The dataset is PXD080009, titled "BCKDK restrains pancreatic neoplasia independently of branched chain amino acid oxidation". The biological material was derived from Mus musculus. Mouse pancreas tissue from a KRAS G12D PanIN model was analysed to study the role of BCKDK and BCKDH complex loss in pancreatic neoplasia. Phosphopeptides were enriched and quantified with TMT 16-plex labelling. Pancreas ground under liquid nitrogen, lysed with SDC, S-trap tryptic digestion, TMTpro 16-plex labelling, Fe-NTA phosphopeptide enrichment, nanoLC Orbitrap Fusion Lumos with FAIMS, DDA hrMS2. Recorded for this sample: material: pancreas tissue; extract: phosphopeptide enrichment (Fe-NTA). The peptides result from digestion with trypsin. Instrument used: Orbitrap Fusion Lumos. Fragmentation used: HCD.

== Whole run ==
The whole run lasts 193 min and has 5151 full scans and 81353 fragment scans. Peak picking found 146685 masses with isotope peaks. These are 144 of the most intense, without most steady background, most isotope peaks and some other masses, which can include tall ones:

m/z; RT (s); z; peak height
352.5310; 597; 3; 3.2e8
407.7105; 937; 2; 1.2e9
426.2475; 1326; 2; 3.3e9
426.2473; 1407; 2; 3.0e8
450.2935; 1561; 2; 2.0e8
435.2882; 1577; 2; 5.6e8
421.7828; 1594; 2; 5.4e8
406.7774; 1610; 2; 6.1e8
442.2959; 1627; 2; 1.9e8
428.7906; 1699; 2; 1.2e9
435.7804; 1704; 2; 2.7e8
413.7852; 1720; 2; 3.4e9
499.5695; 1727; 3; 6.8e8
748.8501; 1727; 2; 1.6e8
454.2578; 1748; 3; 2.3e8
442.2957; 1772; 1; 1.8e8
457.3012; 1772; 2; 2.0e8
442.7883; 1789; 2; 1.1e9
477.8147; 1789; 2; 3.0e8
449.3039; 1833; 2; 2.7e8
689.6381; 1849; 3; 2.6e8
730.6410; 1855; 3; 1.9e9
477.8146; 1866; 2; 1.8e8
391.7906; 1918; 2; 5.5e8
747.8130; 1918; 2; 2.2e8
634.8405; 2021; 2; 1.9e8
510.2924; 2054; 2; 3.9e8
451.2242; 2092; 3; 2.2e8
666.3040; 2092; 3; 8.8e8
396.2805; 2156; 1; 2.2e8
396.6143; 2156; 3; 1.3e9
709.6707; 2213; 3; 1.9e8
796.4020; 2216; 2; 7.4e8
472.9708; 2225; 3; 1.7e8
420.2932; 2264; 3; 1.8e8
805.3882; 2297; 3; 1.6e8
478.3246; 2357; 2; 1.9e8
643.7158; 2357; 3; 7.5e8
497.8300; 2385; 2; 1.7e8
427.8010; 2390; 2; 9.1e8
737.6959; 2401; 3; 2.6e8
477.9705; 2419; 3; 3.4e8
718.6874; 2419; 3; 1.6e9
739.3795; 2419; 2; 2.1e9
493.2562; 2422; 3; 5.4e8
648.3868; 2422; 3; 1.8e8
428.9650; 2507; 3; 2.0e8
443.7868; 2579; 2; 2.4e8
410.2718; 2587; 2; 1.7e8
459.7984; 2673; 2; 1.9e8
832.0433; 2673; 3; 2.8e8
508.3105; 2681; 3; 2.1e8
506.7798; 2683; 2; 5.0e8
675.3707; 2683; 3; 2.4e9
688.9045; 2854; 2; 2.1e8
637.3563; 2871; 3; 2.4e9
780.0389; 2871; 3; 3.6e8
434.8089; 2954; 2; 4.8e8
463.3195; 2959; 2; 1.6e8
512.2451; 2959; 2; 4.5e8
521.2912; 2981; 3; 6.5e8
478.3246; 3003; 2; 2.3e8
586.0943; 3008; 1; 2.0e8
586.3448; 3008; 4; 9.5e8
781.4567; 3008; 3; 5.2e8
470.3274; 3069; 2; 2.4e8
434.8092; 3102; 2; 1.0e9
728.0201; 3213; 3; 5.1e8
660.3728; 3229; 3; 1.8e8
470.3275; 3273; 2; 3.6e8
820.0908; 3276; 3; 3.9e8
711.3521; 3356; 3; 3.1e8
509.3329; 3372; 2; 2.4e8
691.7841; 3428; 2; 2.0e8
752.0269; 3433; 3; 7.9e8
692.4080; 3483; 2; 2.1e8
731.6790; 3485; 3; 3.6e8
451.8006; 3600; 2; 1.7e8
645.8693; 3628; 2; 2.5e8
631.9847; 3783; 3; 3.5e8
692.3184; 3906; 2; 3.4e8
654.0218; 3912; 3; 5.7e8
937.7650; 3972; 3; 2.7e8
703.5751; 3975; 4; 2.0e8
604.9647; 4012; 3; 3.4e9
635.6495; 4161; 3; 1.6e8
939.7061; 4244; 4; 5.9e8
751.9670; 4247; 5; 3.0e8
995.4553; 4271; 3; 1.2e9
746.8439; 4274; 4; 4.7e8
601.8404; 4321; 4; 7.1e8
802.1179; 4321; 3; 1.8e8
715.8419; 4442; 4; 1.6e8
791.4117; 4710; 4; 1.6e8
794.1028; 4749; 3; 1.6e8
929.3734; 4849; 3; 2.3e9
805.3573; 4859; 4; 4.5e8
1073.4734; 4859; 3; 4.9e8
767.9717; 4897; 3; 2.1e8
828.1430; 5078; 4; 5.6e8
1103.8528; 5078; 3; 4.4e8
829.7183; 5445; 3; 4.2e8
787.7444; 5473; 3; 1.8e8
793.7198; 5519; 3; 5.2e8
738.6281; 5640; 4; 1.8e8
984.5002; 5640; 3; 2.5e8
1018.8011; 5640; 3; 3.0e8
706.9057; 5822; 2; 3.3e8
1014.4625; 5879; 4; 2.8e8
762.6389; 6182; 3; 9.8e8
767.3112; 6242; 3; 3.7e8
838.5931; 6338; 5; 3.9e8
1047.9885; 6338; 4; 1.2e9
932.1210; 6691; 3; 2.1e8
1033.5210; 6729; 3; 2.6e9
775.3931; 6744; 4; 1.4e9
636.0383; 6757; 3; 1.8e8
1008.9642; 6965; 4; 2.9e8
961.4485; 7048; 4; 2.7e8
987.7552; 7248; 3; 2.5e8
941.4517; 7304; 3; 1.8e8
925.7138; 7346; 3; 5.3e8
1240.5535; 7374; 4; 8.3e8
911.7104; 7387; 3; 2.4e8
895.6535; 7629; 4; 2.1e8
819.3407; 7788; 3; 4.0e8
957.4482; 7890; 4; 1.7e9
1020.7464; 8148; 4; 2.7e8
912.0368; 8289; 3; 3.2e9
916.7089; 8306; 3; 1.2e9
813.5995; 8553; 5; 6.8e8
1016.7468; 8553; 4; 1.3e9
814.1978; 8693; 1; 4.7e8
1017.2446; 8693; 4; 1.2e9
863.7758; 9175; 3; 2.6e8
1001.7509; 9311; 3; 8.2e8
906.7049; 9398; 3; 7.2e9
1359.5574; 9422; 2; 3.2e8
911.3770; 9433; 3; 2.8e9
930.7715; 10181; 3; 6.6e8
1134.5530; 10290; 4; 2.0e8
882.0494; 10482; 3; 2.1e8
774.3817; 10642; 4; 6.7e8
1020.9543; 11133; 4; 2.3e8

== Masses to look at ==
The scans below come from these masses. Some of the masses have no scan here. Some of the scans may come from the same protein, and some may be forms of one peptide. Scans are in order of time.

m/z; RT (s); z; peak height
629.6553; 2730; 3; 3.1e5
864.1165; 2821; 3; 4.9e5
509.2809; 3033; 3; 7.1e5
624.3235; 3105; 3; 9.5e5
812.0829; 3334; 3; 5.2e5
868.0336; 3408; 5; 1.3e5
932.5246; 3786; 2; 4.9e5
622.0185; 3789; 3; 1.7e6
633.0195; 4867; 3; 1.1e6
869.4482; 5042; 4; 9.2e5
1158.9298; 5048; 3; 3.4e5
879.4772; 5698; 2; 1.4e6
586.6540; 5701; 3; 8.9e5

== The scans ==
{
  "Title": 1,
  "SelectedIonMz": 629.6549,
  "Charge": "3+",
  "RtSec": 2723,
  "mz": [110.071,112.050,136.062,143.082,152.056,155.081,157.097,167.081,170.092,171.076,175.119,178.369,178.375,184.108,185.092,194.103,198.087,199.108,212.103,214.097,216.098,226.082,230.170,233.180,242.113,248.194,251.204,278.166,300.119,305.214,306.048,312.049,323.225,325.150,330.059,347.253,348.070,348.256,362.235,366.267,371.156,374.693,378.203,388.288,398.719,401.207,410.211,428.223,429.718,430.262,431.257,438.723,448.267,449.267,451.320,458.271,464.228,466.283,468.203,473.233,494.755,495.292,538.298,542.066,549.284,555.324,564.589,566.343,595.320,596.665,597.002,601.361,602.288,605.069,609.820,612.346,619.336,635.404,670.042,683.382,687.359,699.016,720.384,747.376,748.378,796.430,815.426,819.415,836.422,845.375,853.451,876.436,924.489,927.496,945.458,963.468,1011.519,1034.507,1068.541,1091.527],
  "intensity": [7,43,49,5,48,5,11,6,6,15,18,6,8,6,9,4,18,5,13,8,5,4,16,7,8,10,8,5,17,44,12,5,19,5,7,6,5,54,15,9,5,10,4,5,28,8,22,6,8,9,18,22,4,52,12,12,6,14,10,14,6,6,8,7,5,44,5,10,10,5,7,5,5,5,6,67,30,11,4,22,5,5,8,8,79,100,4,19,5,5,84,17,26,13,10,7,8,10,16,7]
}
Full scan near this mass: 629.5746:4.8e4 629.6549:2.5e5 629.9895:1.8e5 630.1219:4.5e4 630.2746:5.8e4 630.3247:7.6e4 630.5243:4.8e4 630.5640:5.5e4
Interpretation: [TMTpro]-GSP[Oxidation]GEAGSAGP[Oxidation]AGPP[Oxidation]GLR (75%); or another sequence or form (25%)
From: Collagen alpha-2(I) chain (Col1a2, Q01149), if the peptide is right
Peak assignments:
- y1, 175.12
- y4, 458.27
- y5, 555.32
- y5 2+, 278.17
- y6, 612.35
- y7, 683.38
- y8, 796.43
- y8 2+, 398.72
- y9, 853.45
- y10, 924.49
- y11, 1011.52
- y12, 1068.54
- b1, 362.24
- b2, 449.27
- b4, 619.34
- b5, 748.38
- b6, 819.42
- b7, 876.44
- b8, 963.47
- b9, 1034.51
- b10, 1091.53
- y5-NH3, 538.30
- y6-NH3, 595.32
- y9-NH3, 836.42
- b2-H2O, 431.26
- b8-H2O, 945.46
- a5, 720.38
- internal P[Oxidation]G-CO, 143.08
- internal GP, 155.08
- internal P[Oxidation]A-CO, 157.10
- internal P[Oxidation]G, 171.08
- internal P[Oxidation]A, 185.09
- internal AGS-H2O, 198.09
- internal AGS, 216.10
- internal AGP[Oxidation], 242.11
- internal P[Oxidation]GE, 300.12
- internal GPP[Oxidation]G, 325.15
- internal P[Oxidation]GEA, 371.16
- tag ion, 305.21

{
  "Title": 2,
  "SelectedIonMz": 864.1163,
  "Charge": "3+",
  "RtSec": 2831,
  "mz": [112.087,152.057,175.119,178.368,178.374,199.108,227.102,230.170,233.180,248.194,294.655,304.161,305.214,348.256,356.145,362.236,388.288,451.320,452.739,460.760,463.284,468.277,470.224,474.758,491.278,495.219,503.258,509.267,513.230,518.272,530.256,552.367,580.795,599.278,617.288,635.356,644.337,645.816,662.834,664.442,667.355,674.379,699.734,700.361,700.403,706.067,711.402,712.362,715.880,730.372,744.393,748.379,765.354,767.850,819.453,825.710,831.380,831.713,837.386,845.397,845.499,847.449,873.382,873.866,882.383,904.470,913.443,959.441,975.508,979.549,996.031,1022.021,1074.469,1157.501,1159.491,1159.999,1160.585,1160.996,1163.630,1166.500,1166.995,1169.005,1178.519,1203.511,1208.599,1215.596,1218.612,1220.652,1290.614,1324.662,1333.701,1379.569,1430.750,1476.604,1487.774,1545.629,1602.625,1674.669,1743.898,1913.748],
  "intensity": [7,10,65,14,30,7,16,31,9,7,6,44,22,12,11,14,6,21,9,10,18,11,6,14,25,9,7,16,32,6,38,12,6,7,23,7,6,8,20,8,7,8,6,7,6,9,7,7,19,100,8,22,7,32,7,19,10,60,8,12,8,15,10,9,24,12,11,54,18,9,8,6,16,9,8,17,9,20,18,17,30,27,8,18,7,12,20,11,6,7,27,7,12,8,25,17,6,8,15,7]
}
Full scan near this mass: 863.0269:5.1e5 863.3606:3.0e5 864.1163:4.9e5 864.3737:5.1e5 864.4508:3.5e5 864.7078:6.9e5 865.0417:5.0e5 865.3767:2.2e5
Interpretation: [TMTpro]-GEP[Oxidation]GSVGAQGPP[Oxidation]GPSGEEGK[TMTpro]R (70%); or another sequence or form (30%)
From: Collagen alpha-2(I) chain (Col1a2, Q01149), if the peptide is right
Peak assignments:
- y1, 175.12
- y3, 664.44
- y6, 979.55
- y8, 1163.63
- y9, 1220.65
- y10, 1333.70
- y10 2+, 667.36
- y11, 1430.75
- y11 2+, 715.88
- y12, 1487.77
- y12 2+, 744.39
- y15, 1743.90
- b1, 362.24
- b2, 491.28
- b5, 748.38
- b6, 847.45
- b7, 904.47
- b8, 975.51
- b10, 1160.59
- b5-H2O, 730.37
- a2, 463.28
- a6, 819.45
- R-NH3 immonium, 112.09
- tag ion, 305.21

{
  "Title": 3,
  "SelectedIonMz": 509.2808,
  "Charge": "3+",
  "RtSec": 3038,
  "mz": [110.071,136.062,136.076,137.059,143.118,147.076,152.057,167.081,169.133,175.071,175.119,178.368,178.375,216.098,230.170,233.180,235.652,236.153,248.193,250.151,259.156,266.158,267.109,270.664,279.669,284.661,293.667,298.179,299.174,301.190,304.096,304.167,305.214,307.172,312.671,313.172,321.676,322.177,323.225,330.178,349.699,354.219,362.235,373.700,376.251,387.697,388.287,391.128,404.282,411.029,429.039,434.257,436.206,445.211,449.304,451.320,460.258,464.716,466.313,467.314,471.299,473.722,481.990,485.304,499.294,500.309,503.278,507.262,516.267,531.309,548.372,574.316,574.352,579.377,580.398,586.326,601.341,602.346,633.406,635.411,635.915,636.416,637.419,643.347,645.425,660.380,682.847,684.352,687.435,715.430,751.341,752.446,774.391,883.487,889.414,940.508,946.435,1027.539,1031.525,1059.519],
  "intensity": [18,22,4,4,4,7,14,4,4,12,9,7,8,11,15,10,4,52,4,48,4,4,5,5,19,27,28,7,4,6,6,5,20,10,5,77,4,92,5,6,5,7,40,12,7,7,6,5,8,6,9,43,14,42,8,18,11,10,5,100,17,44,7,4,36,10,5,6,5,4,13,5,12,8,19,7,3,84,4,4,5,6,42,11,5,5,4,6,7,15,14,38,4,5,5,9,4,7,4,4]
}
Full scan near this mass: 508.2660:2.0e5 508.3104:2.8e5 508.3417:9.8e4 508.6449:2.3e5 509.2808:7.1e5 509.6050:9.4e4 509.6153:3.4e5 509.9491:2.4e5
Interpretation: [TMTpro]-GHSGM[Oxidation]DGLK[TMTpro] (90%)
From: Collagen alpha-2(I) chain (Col1a2, Q01149)
Peak assignments:
- y1, 451.32
- y5, 883.49
- y6, 940.51
- y7, 1027.54
- b1, 362.24
- b2, 499.29
- b2 2+, 250.15
- b3, 586.33
- b3 2+, 293.67
- b4, 643.35
- b4 2+, 322.18
- b3-H2O 2+, 284.66
- b4-H2O 2+, 313.17
- a2, 471.30
- precursor-H2O 3+, 503.28
- H immonium, 110.07
- tag ion, 305.21

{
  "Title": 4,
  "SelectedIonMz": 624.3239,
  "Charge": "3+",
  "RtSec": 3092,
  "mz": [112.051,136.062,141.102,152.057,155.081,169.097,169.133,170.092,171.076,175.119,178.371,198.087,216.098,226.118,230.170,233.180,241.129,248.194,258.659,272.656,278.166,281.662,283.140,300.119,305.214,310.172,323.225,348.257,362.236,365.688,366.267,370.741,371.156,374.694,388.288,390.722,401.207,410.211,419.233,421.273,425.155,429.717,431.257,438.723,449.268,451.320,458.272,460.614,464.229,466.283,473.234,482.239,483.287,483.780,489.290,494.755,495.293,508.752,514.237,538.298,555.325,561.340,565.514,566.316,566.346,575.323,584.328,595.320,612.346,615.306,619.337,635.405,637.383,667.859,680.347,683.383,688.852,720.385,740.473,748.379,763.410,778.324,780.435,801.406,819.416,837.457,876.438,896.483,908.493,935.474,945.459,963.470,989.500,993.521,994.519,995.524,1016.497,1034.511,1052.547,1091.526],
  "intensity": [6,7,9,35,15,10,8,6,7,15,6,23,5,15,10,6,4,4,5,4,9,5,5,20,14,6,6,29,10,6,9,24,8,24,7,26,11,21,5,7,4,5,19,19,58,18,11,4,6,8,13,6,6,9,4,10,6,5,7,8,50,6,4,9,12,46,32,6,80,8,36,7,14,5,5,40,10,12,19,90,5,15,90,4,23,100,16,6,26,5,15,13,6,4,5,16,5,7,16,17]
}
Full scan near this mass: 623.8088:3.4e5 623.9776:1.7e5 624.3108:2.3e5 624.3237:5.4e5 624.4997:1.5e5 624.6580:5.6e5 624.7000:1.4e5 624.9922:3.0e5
Interpretation: [TMTpro]-GSP[Oxidation]GEAGSAGPAGPP[Oxidation]GLR (75%); or another sequence or form (25%)
From: Collagen alpha-2(I) chain (Col1a2, Q01149), if the peptide is right
Peak assignments:
- y1, 175.12
- y4, 458.27
- y5, 555.33
- y5 2+, 278.17
- y6, 612.35
- y7, 683.38
- y8, 780.44
- y8 2+, 390.72
- y9, 837.46
- y9 2+, 419.23
- y10, 908.49
- y11, 995.52
- y12, 1052.55
- b1, 362.24
- b2, 449.27
- b4, 619.34
- b5, 748.38
- b6, 819.42
- b7, 876.44
- b8, 963.47
- b9, 1034.51
- b10, 1091.53
- y5-NH3, 538.30
- y6-NH3, 595.32
- y8-NH3, 763.41
- b2-H2O, 431.26
- b6-H2O, 801.41
- b8-H2O, 945.46
- b9-H2O, 1016.50
- a2, 421.27
- a5, 720.39
- a8, 935.47
- internal PA-CO, 141.10
- internal GP, 155.08
- internal PA, 169.10
- internal P[Oxidation]G, 171.08
- internal AGS-H2O, 198.09
- internal AGS, 216.10
- internal AGP, 226.12
- internal GPAG, 283.14
- internal P[Oxidation]GE, 300.12
- internal P[Oxidation]GEA, 371.16
- tag ion, 305.21

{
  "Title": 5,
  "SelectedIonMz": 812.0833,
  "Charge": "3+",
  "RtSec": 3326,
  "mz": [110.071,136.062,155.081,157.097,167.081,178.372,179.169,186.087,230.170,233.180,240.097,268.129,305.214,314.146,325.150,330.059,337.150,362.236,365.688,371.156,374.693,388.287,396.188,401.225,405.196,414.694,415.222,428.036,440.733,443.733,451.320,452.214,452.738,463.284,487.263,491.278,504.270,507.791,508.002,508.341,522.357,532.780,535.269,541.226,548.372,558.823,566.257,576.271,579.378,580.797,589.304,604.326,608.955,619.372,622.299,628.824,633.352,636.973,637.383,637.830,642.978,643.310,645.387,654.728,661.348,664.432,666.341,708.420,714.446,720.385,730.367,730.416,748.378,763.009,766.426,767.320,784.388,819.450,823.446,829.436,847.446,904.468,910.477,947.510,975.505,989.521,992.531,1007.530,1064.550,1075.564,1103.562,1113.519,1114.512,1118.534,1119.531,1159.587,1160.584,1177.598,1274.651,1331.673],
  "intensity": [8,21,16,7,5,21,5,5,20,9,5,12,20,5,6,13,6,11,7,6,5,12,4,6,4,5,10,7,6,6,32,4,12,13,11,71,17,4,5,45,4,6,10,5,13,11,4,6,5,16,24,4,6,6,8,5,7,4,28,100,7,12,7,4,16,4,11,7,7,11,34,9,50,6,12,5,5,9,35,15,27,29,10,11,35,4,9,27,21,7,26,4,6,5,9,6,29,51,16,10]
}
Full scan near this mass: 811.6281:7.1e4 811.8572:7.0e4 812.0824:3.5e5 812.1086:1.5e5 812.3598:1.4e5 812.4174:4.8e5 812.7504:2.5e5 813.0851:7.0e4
Interpretation: [TMTpro]-GEP[Oxidation]GSVGAQGPP[Oxidation]GPSGEEGK[TMTpro] (90%)
From: Collagen alpha-2(I) chain (Col1a2, Q01149)
Peak assignments:
- y1, 451.32
- y2, 508.34
- y3, 637.38
- y4, 766.43
- y5, 823.45
- y6, 910.48
- y7, 1007.53
- y7 2+, 504.27
- y8, 1064.55
- y8 2+, 532.78
- y9, 1177.60
- y9 2+, 589.30
- y10, 1274.65
- y10 2+, 637.83
- y11, 1331.67
- y11 2+, 666.34
- y12 2+, 730.37
- b1, 362.24
- b2, 491.28
- b3, 604.33
- b4, 661.35
- b5, 748.38
- b6, 847.45
- b7, 904.47
- b8, 975.51
- b9, 1103.56
- b10, 1160.58
- y3-H2O, 619.37
- y7-H2O, 989.52
- y9-H2O, 1159.59
- y10-H2O 2+, 628.82
- b6-H2O, 829.44
- a2, 463.28
- a4, 633.35
- a5, 720.39
- a6, 819.45
- a8, 947.51
- a9, 1075.56
- internal GP, 155.08
- internal VG, 157.10
- internal QG, 186.09
- internal GPP[Oxidation], 268.13
- internal GAQG, 314.15
- internal GPP[Oxidation]G, 325.15
- internal PSGE, 371.16
- internal QGPP[Oxidation], 396.19
- internal PP[Oxidation]GPS, 452.21
- internal P[Oxidation]GPSGE, 541.23
- tag ion, 305.21

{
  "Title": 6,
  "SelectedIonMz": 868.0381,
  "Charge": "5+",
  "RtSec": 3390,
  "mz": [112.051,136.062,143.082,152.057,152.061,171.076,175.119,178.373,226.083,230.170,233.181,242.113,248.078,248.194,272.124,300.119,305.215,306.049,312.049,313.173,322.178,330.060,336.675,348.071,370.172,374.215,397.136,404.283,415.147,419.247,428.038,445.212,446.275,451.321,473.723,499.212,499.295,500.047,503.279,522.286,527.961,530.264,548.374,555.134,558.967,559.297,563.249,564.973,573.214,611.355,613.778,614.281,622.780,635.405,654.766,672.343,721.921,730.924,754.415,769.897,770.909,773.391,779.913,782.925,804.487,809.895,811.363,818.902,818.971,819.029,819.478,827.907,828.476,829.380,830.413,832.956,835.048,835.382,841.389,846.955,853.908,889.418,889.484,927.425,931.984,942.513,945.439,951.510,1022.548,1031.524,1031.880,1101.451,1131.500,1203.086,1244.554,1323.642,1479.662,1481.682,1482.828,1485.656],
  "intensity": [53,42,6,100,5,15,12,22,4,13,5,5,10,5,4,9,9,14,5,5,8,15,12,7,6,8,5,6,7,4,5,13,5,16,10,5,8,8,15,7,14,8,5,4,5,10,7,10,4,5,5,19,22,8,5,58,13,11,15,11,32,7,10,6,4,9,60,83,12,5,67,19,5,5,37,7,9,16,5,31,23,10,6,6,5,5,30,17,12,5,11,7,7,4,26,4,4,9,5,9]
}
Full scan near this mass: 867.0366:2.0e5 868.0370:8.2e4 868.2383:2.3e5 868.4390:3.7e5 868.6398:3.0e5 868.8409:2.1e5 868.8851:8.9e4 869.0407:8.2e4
Interpretation: [TMTpro]-GHSGMDGLK[TMTpro]GQPGAQGVK[TMTpro]GEPGAPGENGT[Phospho]P[Oxidation]GQAGAR (30%); or another sequence or form (70%)
From: Collagen alpha-2(I) chain (Col1a2, Q01149), if the peptide is right
Peak assignments:
- y1, 175.12
- y4, 374.22
- y6, 559.30
- y7, 672.34
- y7 2+, 336.68
- b2, 499.30
- b4 2+, 322.18
- b6, 889.42
- b6 2+, 445.21
- b7 2+, 473.72
- b8 2+, 530.26
- b14 2+, 951.51
- b4-H2O 2+, 313.17
- b14-H2O 2+, 942.51
- tag ion, 305.22

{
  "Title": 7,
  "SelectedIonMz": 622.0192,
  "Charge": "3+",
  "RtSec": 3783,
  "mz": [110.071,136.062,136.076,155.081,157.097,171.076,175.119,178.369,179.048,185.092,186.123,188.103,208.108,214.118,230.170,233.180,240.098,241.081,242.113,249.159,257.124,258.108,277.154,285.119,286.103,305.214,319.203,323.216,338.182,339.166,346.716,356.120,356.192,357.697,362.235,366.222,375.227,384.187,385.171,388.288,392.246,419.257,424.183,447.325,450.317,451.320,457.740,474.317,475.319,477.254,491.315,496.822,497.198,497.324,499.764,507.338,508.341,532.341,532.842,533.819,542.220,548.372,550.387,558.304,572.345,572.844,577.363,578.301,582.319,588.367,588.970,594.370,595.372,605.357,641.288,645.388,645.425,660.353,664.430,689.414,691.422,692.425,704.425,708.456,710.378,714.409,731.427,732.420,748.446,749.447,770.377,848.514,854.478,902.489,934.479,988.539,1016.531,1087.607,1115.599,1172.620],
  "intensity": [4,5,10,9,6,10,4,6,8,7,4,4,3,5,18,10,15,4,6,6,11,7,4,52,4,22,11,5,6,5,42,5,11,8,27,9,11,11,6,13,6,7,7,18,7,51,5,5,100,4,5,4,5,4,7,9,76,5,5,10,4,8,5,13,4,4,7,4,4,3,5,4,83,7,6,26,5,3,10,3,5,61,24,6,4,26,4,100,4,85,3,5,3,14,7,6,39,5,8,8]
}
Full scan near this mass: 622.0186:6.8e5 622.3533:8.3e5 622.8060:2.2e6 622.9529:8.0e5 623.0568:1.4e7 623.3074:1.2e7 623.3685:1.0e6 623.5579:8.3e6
Interpretation: [TMTpro]-GLP[Oxidation]GSP[Oxidation]GNVGPSGK[TMTpro] (75%); or another sequence or form (25%)
From: Collagen alpha-2(I) chain (Col1a2, Q01149), if the peptide is right
Peak assignments:
- y1, 451.32
- y2, 508.34
- y3, 595.37
- y4, 692.43
- y4 2+, 346.72
- y5, 749.45
- y5 2+, 375.23
- y6, 848.51
- b1, 362.24
- b2, 475.32
- b3, 588.37
- b4, 645.39
- b5, 732.42
- b7, 902.49
- b8, 1016.53
- b9, 1115.60
- b10, 1172.62
- y2-NH3, 491.32
- y3-H2O, 577.36
- y5-H2O 2+, 366.22
- y9-NH3 2+, 558.30
- b5-H2O, 714.41
- a2, 447.33
- a5, 704.43
- a8, 988.54
- a9, 1087.61
- internal GP, 155.08
- internal VG, 157.10
- internal P[Oxidation]G, 171.08
- internal PS, 185.09
- internal NV-CO, 186.12
- internal NV, 214.12
- internal P[Oxidation]GS-H2O, 240.10
- internal GPS, 242.11
- internal P[Oxidation]GS, 258.11
- internal P[Oxidation]GN, 285.12
- internal P[Oxidation]GNV, 384.19
- internal P[Oxidation]GSP[Oxidation]GN, 542.22
- tag ion, 305.21

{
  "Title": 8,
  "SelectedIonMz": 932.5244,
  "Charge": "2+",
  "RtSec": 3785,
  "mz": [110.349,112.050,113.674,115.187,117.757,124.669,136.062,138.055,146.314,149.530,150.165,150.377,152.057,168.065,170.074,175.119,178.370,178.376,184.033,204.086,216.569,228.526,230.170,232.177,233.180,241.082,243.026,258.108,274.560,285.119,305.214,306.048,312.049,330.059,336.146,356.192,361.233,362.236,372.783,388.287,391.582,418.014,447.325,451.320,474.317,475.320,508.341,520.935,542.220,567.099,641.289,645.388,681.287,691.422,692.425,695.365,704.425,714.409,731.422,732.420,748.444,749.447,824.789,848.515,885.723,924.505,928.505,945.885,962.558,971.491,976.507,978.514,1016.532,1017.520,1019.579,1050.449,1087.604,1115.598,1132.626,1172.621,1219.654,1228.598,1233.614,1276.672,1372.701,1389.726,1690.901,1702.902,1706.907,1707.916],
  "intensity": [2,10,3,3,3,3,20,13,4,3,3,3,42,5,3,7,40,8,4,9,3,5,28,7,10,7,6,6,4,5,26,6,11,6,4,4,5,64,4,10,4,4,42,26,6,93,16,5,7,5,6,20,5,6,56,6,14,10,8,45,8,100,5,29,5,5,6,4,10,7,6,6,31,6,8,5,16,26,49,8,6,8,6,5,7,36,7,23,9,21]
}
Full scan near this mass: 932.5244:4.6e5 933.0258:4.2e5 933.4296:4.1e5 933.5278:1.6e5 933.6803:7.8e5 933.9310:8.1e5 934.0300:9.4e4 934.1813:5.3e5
Interpretation: [TMTpro]-GLP[Oxidation]GSP[Oxidation]GNVGPSGK[TMTpro] (90%)
From: Collagen alpha-2(I) chain (Col1a2, Q01149)
Peak assignments:
- y1, 451.32
- y2, 508.34
- y4, 692.43
- y5, 749.45
- y6, 848.52
- y7, 962.56
- y8, 1019.58
- y9, 1132.63
- y10, 1219.65
- y11, 1276.67
- y12, 1389.73
- y12 2+, 695.37
- b1, 362.24
- b2, 475.32
- b4, 645.39
- b5, 732.42
- b8, 1016.53
- b9, 1115.60
- b10, 1172.62
- y12-NH3, 1372.70
- b5-H2O, 714.41
- a2, 447.33
- a5, 704.43
- a9, 1087.60
- internal P[Oxidation]GS, 258.11
- internal P[Oxidation]GN, 285.12
- internal P[Oxidation]GSP[Oxidation]GN, 542.22
- tag ion, 305.21

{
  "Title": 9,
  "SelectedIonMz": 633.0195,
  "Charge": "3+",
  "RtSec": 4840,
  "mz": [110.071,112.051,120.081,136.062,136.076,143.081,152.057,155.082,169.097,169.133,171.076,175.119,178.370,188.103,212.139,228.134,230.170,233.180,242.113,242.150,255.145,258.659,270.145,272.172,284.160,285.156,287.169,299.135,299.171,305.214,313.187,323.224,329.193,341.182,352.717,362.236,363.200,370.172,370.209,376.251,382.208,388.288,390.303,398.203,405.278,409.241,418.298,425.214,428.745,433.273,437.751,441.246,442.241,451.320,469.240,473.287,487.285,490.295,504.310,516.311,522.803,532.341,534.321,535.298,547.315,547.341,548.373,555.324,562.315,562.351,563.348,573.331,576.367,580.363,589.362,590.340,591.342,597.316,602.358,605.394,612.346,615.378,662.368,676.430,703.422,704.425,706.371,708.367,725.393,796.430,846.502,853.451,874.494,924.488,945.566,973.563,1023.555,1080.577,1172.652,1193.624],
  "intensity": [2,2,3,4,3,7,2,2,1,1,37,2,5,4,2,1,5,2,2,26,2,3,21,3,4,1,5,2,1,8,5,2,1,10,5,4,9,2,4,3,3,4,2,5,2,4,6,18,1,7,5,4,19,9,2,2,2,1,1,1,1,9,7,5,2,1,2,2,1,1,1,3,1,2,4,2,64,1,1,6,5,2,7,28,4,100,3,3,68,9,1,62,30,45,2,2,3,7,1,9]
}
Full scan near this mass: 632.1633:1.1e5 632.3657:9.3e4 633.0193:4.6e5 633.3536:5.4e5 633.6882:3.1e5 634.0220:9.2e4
Interpretation: [TMTpro]-GATGLP[Oxidation]GVAGAP[Oxidation]GLP[Oxidation]GPR (90%)
From: Collagen alpha-2(I) chain (Col1a2, Q01149)
Peak assignments:
- y1, 175.12
- y2, 272.17
- y3, 329.19
- y4, 442.24
- y5, 555.32
- y6, 612.35
- y7, 725.39
- y7 2+, 363.20
- y8, 796.43
- y9, 853.45
- y10, 924.49
- y11, 1023.56
- y12, 1080.58
- y13, 1193.62
- y13 2+, 597.32
- b1, 362.24
- b2, 433.27
- b3, 534.32
- b4, 591.34
- b5, 704.43
- b7, 874.49
- b8, 973.56
- b11, 1172.65
- y2-NH3, 255.15
- y4-NH3, 425.21
- y7-NH3, 708.37
- b3-H2O, 516.31
- b4-H2O, 573.33
- a2, 405.28
- a4, 563.35
- a5, 676.43
- a7, 846.50
- a8, 945.57
- internal P[Oxidation]G-CO, 143.08
- internal GP, 155.08
- internal P[Oxidation]G, 171.08
- internal GVA, 228.13
- internal GAP[Oxidation], 242.11
- internal P[Oxidation]GV, 270.15
- internal GLP[Oxidation], 284.16
- internal GVAG, 285.16
- internal GAP[Oxidation]G, 299.14
- internal VAGA, 299.17
- internal GLP[Oxidation]G, 341.18
- internal P[Oxidation]GVAG, 398.20
- internal P[Oxidation]GVAGA, 469.24
- tag ion, 305.21

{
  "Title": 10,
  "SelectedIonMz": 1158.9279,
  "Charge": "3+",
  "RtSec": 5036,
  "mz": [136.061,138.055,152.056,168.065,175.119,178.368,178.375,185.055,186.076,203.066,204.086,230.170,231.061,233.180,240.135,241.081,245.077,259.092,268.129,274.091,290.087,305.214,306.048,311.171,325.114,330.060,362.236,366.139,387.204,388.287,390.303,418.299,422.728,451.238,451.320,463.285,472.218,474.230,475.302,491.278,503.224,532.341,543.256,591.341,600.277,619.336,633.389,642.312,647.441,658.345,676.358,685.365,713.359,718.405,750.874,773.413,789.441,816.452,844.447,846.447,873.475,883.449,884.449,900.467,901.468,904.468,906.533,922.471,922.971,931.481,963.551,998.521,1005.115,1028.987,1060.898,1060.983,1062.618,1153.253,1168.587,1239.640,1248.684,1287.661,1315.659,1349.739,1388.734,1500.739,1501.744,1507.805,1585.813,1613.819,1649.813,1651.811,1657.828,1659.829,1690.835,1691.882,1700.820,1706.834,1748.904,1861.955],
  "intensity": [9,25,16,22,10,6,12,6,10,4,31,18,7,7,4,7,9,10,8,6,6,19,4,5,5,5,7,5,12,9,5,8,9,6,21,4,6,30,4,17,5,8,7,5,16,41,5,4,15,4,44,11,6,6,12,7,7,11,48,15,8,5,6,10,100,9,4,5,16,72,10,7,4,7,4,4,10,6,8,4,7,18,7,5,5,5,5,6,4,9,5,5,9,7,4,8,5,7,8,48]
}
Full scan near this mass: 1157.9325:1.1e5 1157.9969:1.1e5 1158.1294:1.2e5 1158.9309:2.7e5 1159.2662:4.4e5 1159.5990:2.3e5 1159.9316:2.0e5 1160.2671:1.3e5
Interpretation: [TMTpro]-GEQGPAGPP[Oxidation]GFQGLP[Oxidation]GPSGTTGEVGK[TMTpro]P[Oxidation]GER (70%); or another sequence or form (30%)
From: Collagen alpha-2(I) chain (Col1a2, Q01149), if the peptide is right
Peak assignments:
- y1, 175.12
- y4, 474.23
- y5, 906.53
- y6, 963.55
- y7, 1062.62
- y9, 1248.68
- y10, 1349.74
- y12, 1507.81
- y14, 1691.88
- y14 2+, 846.45
- y15, 1748.90
- y16, 1861.96
- y16 2+, 931.48
- y23 2+, 1287.66
- b1, 362.24
- b2, 491.28
- b3, 619.34
- b4, 676.36
- b5, 773.41
- b6, 844.45
- b7, 901.47
- b8, 998.52
- b10, 1168.59
- b11, 1315.66
- b13, 1500.74
- b14, 1613.82
- y16-H2O 2+, 922.47
- y16-NH3 2+, 922.97
- b4-H2O, 658.35
- b7-NH3, 884.45
- a2, 463.29
- a3, 591.34
- a6, 816.45
- a7, 873.48
- precursor-NH3 3+, 1153.25
- internal GPP[Oxidation], 268.13
- internal P[Oxidation]GFQG, 503.22
- internal PP[Oxidation]GFQ, 543.26
- internal PP[Oxidation]GFQG, 600.28
- tag ion, 305.21
- b13 13C, 1501.74

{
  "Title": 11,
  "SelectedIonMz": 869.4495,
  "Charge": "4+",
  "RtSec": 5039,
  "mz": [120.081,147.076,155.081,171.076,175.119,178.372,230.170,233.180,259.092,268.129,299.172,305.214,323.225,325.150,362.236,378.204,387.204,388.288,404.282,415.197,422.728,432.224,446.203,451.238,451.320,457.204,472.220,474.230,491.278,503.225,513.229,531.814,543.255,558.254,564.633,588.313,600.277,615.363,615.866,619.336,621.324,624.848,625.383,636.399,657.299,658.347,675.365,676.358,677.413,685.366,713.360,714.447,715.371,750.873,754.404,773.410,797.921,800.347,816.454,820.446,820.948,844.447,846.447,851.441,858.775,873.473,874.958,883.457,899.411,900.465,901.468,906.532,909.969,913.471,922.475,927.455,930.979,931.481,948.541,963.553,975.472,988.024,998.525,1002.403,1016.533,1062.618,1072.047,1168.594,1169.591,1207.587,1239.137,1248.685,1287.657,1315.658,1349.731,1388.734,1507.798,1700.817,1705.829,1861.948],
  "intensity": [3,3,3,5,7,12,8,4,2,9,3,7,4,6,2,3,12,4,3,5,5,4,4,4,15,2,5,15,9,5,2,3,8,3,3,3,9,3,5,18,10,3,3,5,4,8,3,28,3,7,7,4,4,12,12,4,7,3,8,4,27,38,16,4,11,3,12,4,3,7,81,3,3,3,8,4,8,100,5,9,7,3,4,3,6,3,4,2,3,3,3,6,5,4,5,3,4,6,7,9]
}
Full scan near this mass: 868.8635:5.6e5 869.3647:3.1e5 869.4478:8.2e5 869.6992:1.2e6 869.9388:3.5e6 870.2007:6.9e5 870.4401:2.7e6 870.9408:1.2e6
Interpretation: [TMTpro]-GEQGPAGPP[Oxidation]GFQGLP[Oxidation]GPSGTTGEVGK[TMTpro]P[Oxidation]GER (75%); or another sequence or form (25%)
From: Collagen alpha-2(I) chain (Col1a2, Q01149), if the peptide is right
Peak assignments:
- y1, 175.12
- y4, 474.23
- y5, 906.53
- y6, 963.55
- y7, 1062.62
- y7 2+, 531.81
- y9, 1248.69
- y9 2+, 624.85
- y10, 1349.73
- y10 2+, 675.37
- y12, 1507.80
- y12 2+, 754.40
- y13 2+, 797.92
- y14 2+, 846.45
- y14 3+, 564.63
- y15 2+, 874.96
- y16, 1861.95
- y16 2+, 931.48
- y16 3+, 621.32
- y17 2+, 988.02
- y18 2+, 1016.53
- y22 2+, 1239.14
- y23 2+, 1287.66
- y23 3+, 858.78
- b1, 362.24
- b2, 491.28
- b3, 619.34
- b4, 676.36
- b5, 773.41
- b6, 844.45
- b7, 901.47
- b8, 998.53
- b10, 1168.59
- b11, 1315.66
- y4-NH3, 457.20
- y16-H2O 2+, 922.48
- y19-NH3 2+, 1072.05
- b4-H2O, 658.35
- b7-H2O, 883.46
- a6, 816.45
- a7, 873.47
- internal GP, 155.08
- internal P[Oxidation]G, 171.08
- internal GPP[Oxidation], 268.13
- internal QGL, 299.17
- internal GPP[Oxidation]G, 325.15
- internal PP[Oxidation]GF, 415.20
- internal P[Oxidation]GFQ, 446.20
- internal P[Oxidation]GFQG, 503.23
- internal P[Oxidation]GPSGT, 513.23
- internal PP[Oxidation]GFQ, 543.26
- internal PP[Oxidation]GFQG, 600.28
- F immonium, 120.08
- tag ion, 305.21
- b10 13C, 1169.59

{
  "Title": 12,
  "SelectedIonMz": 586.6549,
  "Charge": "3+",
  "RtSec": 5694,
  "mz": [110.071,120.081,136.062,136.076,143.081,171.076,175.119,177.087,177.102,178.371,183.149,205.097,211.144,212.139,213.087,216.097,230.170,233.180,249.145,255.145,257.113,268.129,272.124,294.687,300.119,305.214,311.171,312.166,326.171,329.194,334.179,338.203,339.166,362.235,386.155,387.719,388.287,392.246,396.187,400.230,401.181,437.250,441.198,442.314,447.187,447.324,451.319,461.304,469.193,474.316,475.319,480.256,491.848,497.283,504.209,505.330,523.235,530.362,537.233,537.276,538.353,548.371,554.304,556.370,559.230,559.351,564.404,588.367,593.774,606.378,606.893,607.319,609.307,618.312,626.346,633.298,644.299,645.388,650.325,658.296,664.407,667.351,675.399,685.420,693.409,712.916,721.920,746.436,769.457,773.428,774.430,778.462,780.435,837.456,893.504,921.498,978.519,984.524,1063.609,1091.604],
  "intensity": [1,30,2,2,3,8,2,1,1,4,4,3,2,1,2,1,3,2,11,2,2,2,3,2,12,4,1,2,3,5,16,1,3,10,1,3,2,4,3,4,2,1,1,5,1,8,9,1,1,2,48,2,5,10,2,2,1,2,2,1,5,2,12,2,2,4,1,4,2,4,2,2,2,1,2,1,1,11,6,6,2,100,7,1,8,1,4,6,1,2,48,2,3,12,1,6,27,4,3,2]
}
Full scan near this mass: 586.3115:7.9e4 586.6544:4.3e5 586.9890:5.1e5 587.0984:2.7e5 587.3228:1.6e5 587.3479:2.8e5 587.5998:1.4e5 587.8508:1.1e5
Interpretation: [TMTpro]-GLP[Oxidation]GEFGLP[Oxidation]GPAGPR (90%)
From: Collagen alpha-2(I) chain (Col1a2, Q01149)
Peak assignments:
- y1, 175.12
- y3, 329.19
- y4, 400.23
- y5, 497.28
- y5 2+, 249.15
- y6, 554.30
- y7, 667.35
- y7 2+, 334.18
- y8, 780.44
- y9, 837.46
- y10, 984.52
- b1, 362.24
- b2, 475.32
- b3, 588.37
- b4, 645.39
- b5, 774.43
- b6, 921.50
- b7, 978.52
- b8, 1091.60
- y2-NH3, 255.15
- y3-NH3, 312.17
- y5-NH3, 480.26
- y6-NH3, 537.28
- y7-NH3, 650.33
- a2, 447.32
- a5, 746.44
- a6, 893.50
- a8, 1063.61
- internal P[Oxidation]G-CO, 143.08
- internal P[Oxidation]G, 171.08
- internal FG-CO, 177.10
- internal FG, 205.10
- internal P[Oxidation]GP, 268.13
- internal P[Oxidation]GE, 300.12
- internal P[Oxidation]GPA, 339.17
- internal P[Oxidation]GPAG, 396.19
- internal P[Oxidation]GEF, 447.19
- internal P[Oxidation]GEFG, 504.21
- F immonium, 120.08
- tag ion, 305.21

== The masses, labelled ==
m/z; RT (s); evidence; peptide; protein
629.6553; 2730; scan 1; [TMTpro]-GSP[Oxidation]GEAGSAGP[Oxidation]AGPP[Oxidation]GLR (uncertain); Col1a2, if the peptide is right
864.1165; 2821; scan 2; [TMTpro]-GEP[Oxidation]GSVGAQGPP[Oxidation]GPSGEEGK[TMTpro]R (uncertain); Col1a2, if the peptide is right
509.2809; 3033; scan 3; [TMTpro]-GHSGM[Oxidation]DGLK[TMTpro]; Col1a2
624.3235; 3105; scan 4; [TMTpro]-GSP[Oxidation]GEAGSAGPAGPP[Oxidation]GLR (uncertain); Col1a2, if the peptide is right
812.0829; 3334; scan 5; [TMTpro]-GEP[Oxidation]GSVGAQGPP[Oxidation]GPSGEEGK[TMTpro]; Col1a2
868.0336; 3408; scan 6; [TMTpro]-GHSGMDGLK[TMTpro]GQPGAQGVK[TMTpro]GEPGAPGENGT[Phospho]P[Oxidation]GQAGAR (only a guess); Col1a2, if the peptide is right
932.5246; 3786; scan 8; [TMTpro]-GLP[Oxidation]GSP[Oxidation]GNVGPSGK[TMTpro]; Col1a2
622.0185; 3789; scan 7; [TMTpro]-GLP[Oxidation]GSP[Oxidation]GNVGPSGK[TMTpro] (uncertain); Col1a2, if the peptide is right
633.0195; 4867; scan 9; [TMTpro]-GATGLP[Oxidation]GVAGAP[Oxidation]GLP[Oxidation]GPR; Col1a2
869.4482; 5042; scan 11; [TMTpro]-GEQGPAGPP[Oxidation]GFQGLP[Oxidation]GPSGTTGEVGK[TMTpro]P[Oxidation]GER (uncertain); Col1a2, if the peptide is right
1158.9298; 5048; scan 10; [TMTpro]-GEQGPAGPP[Oxidation]GFQGLP[Oxidation]GPSGTTGEVGK[TMTpro]P[Oxidation]GER (uncertain); Col1a2, if the peptide is right
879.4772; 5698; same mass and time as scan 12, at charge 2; [TMTpro]-GLP[Oxidation]GEFGLP[Oxidation]GPAGPR; Col1a2
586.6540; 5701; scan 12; [TMTpro]-GLP[Oxidation]GEFGLP[Oxidation]GPAGPR; Col1a2

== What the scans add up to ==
- Scans 3, 5, 8, 9 and 12: 5 peptides of Collagen alpha-2(I) chain (Col1a2, Q01149). These scans cover residues 187-195, 316-333, 367-386, 457-470 and 580-594 of its 1372 residues. Scans 1, 2, 4, 6, 7, 10 and 11 may belong here too.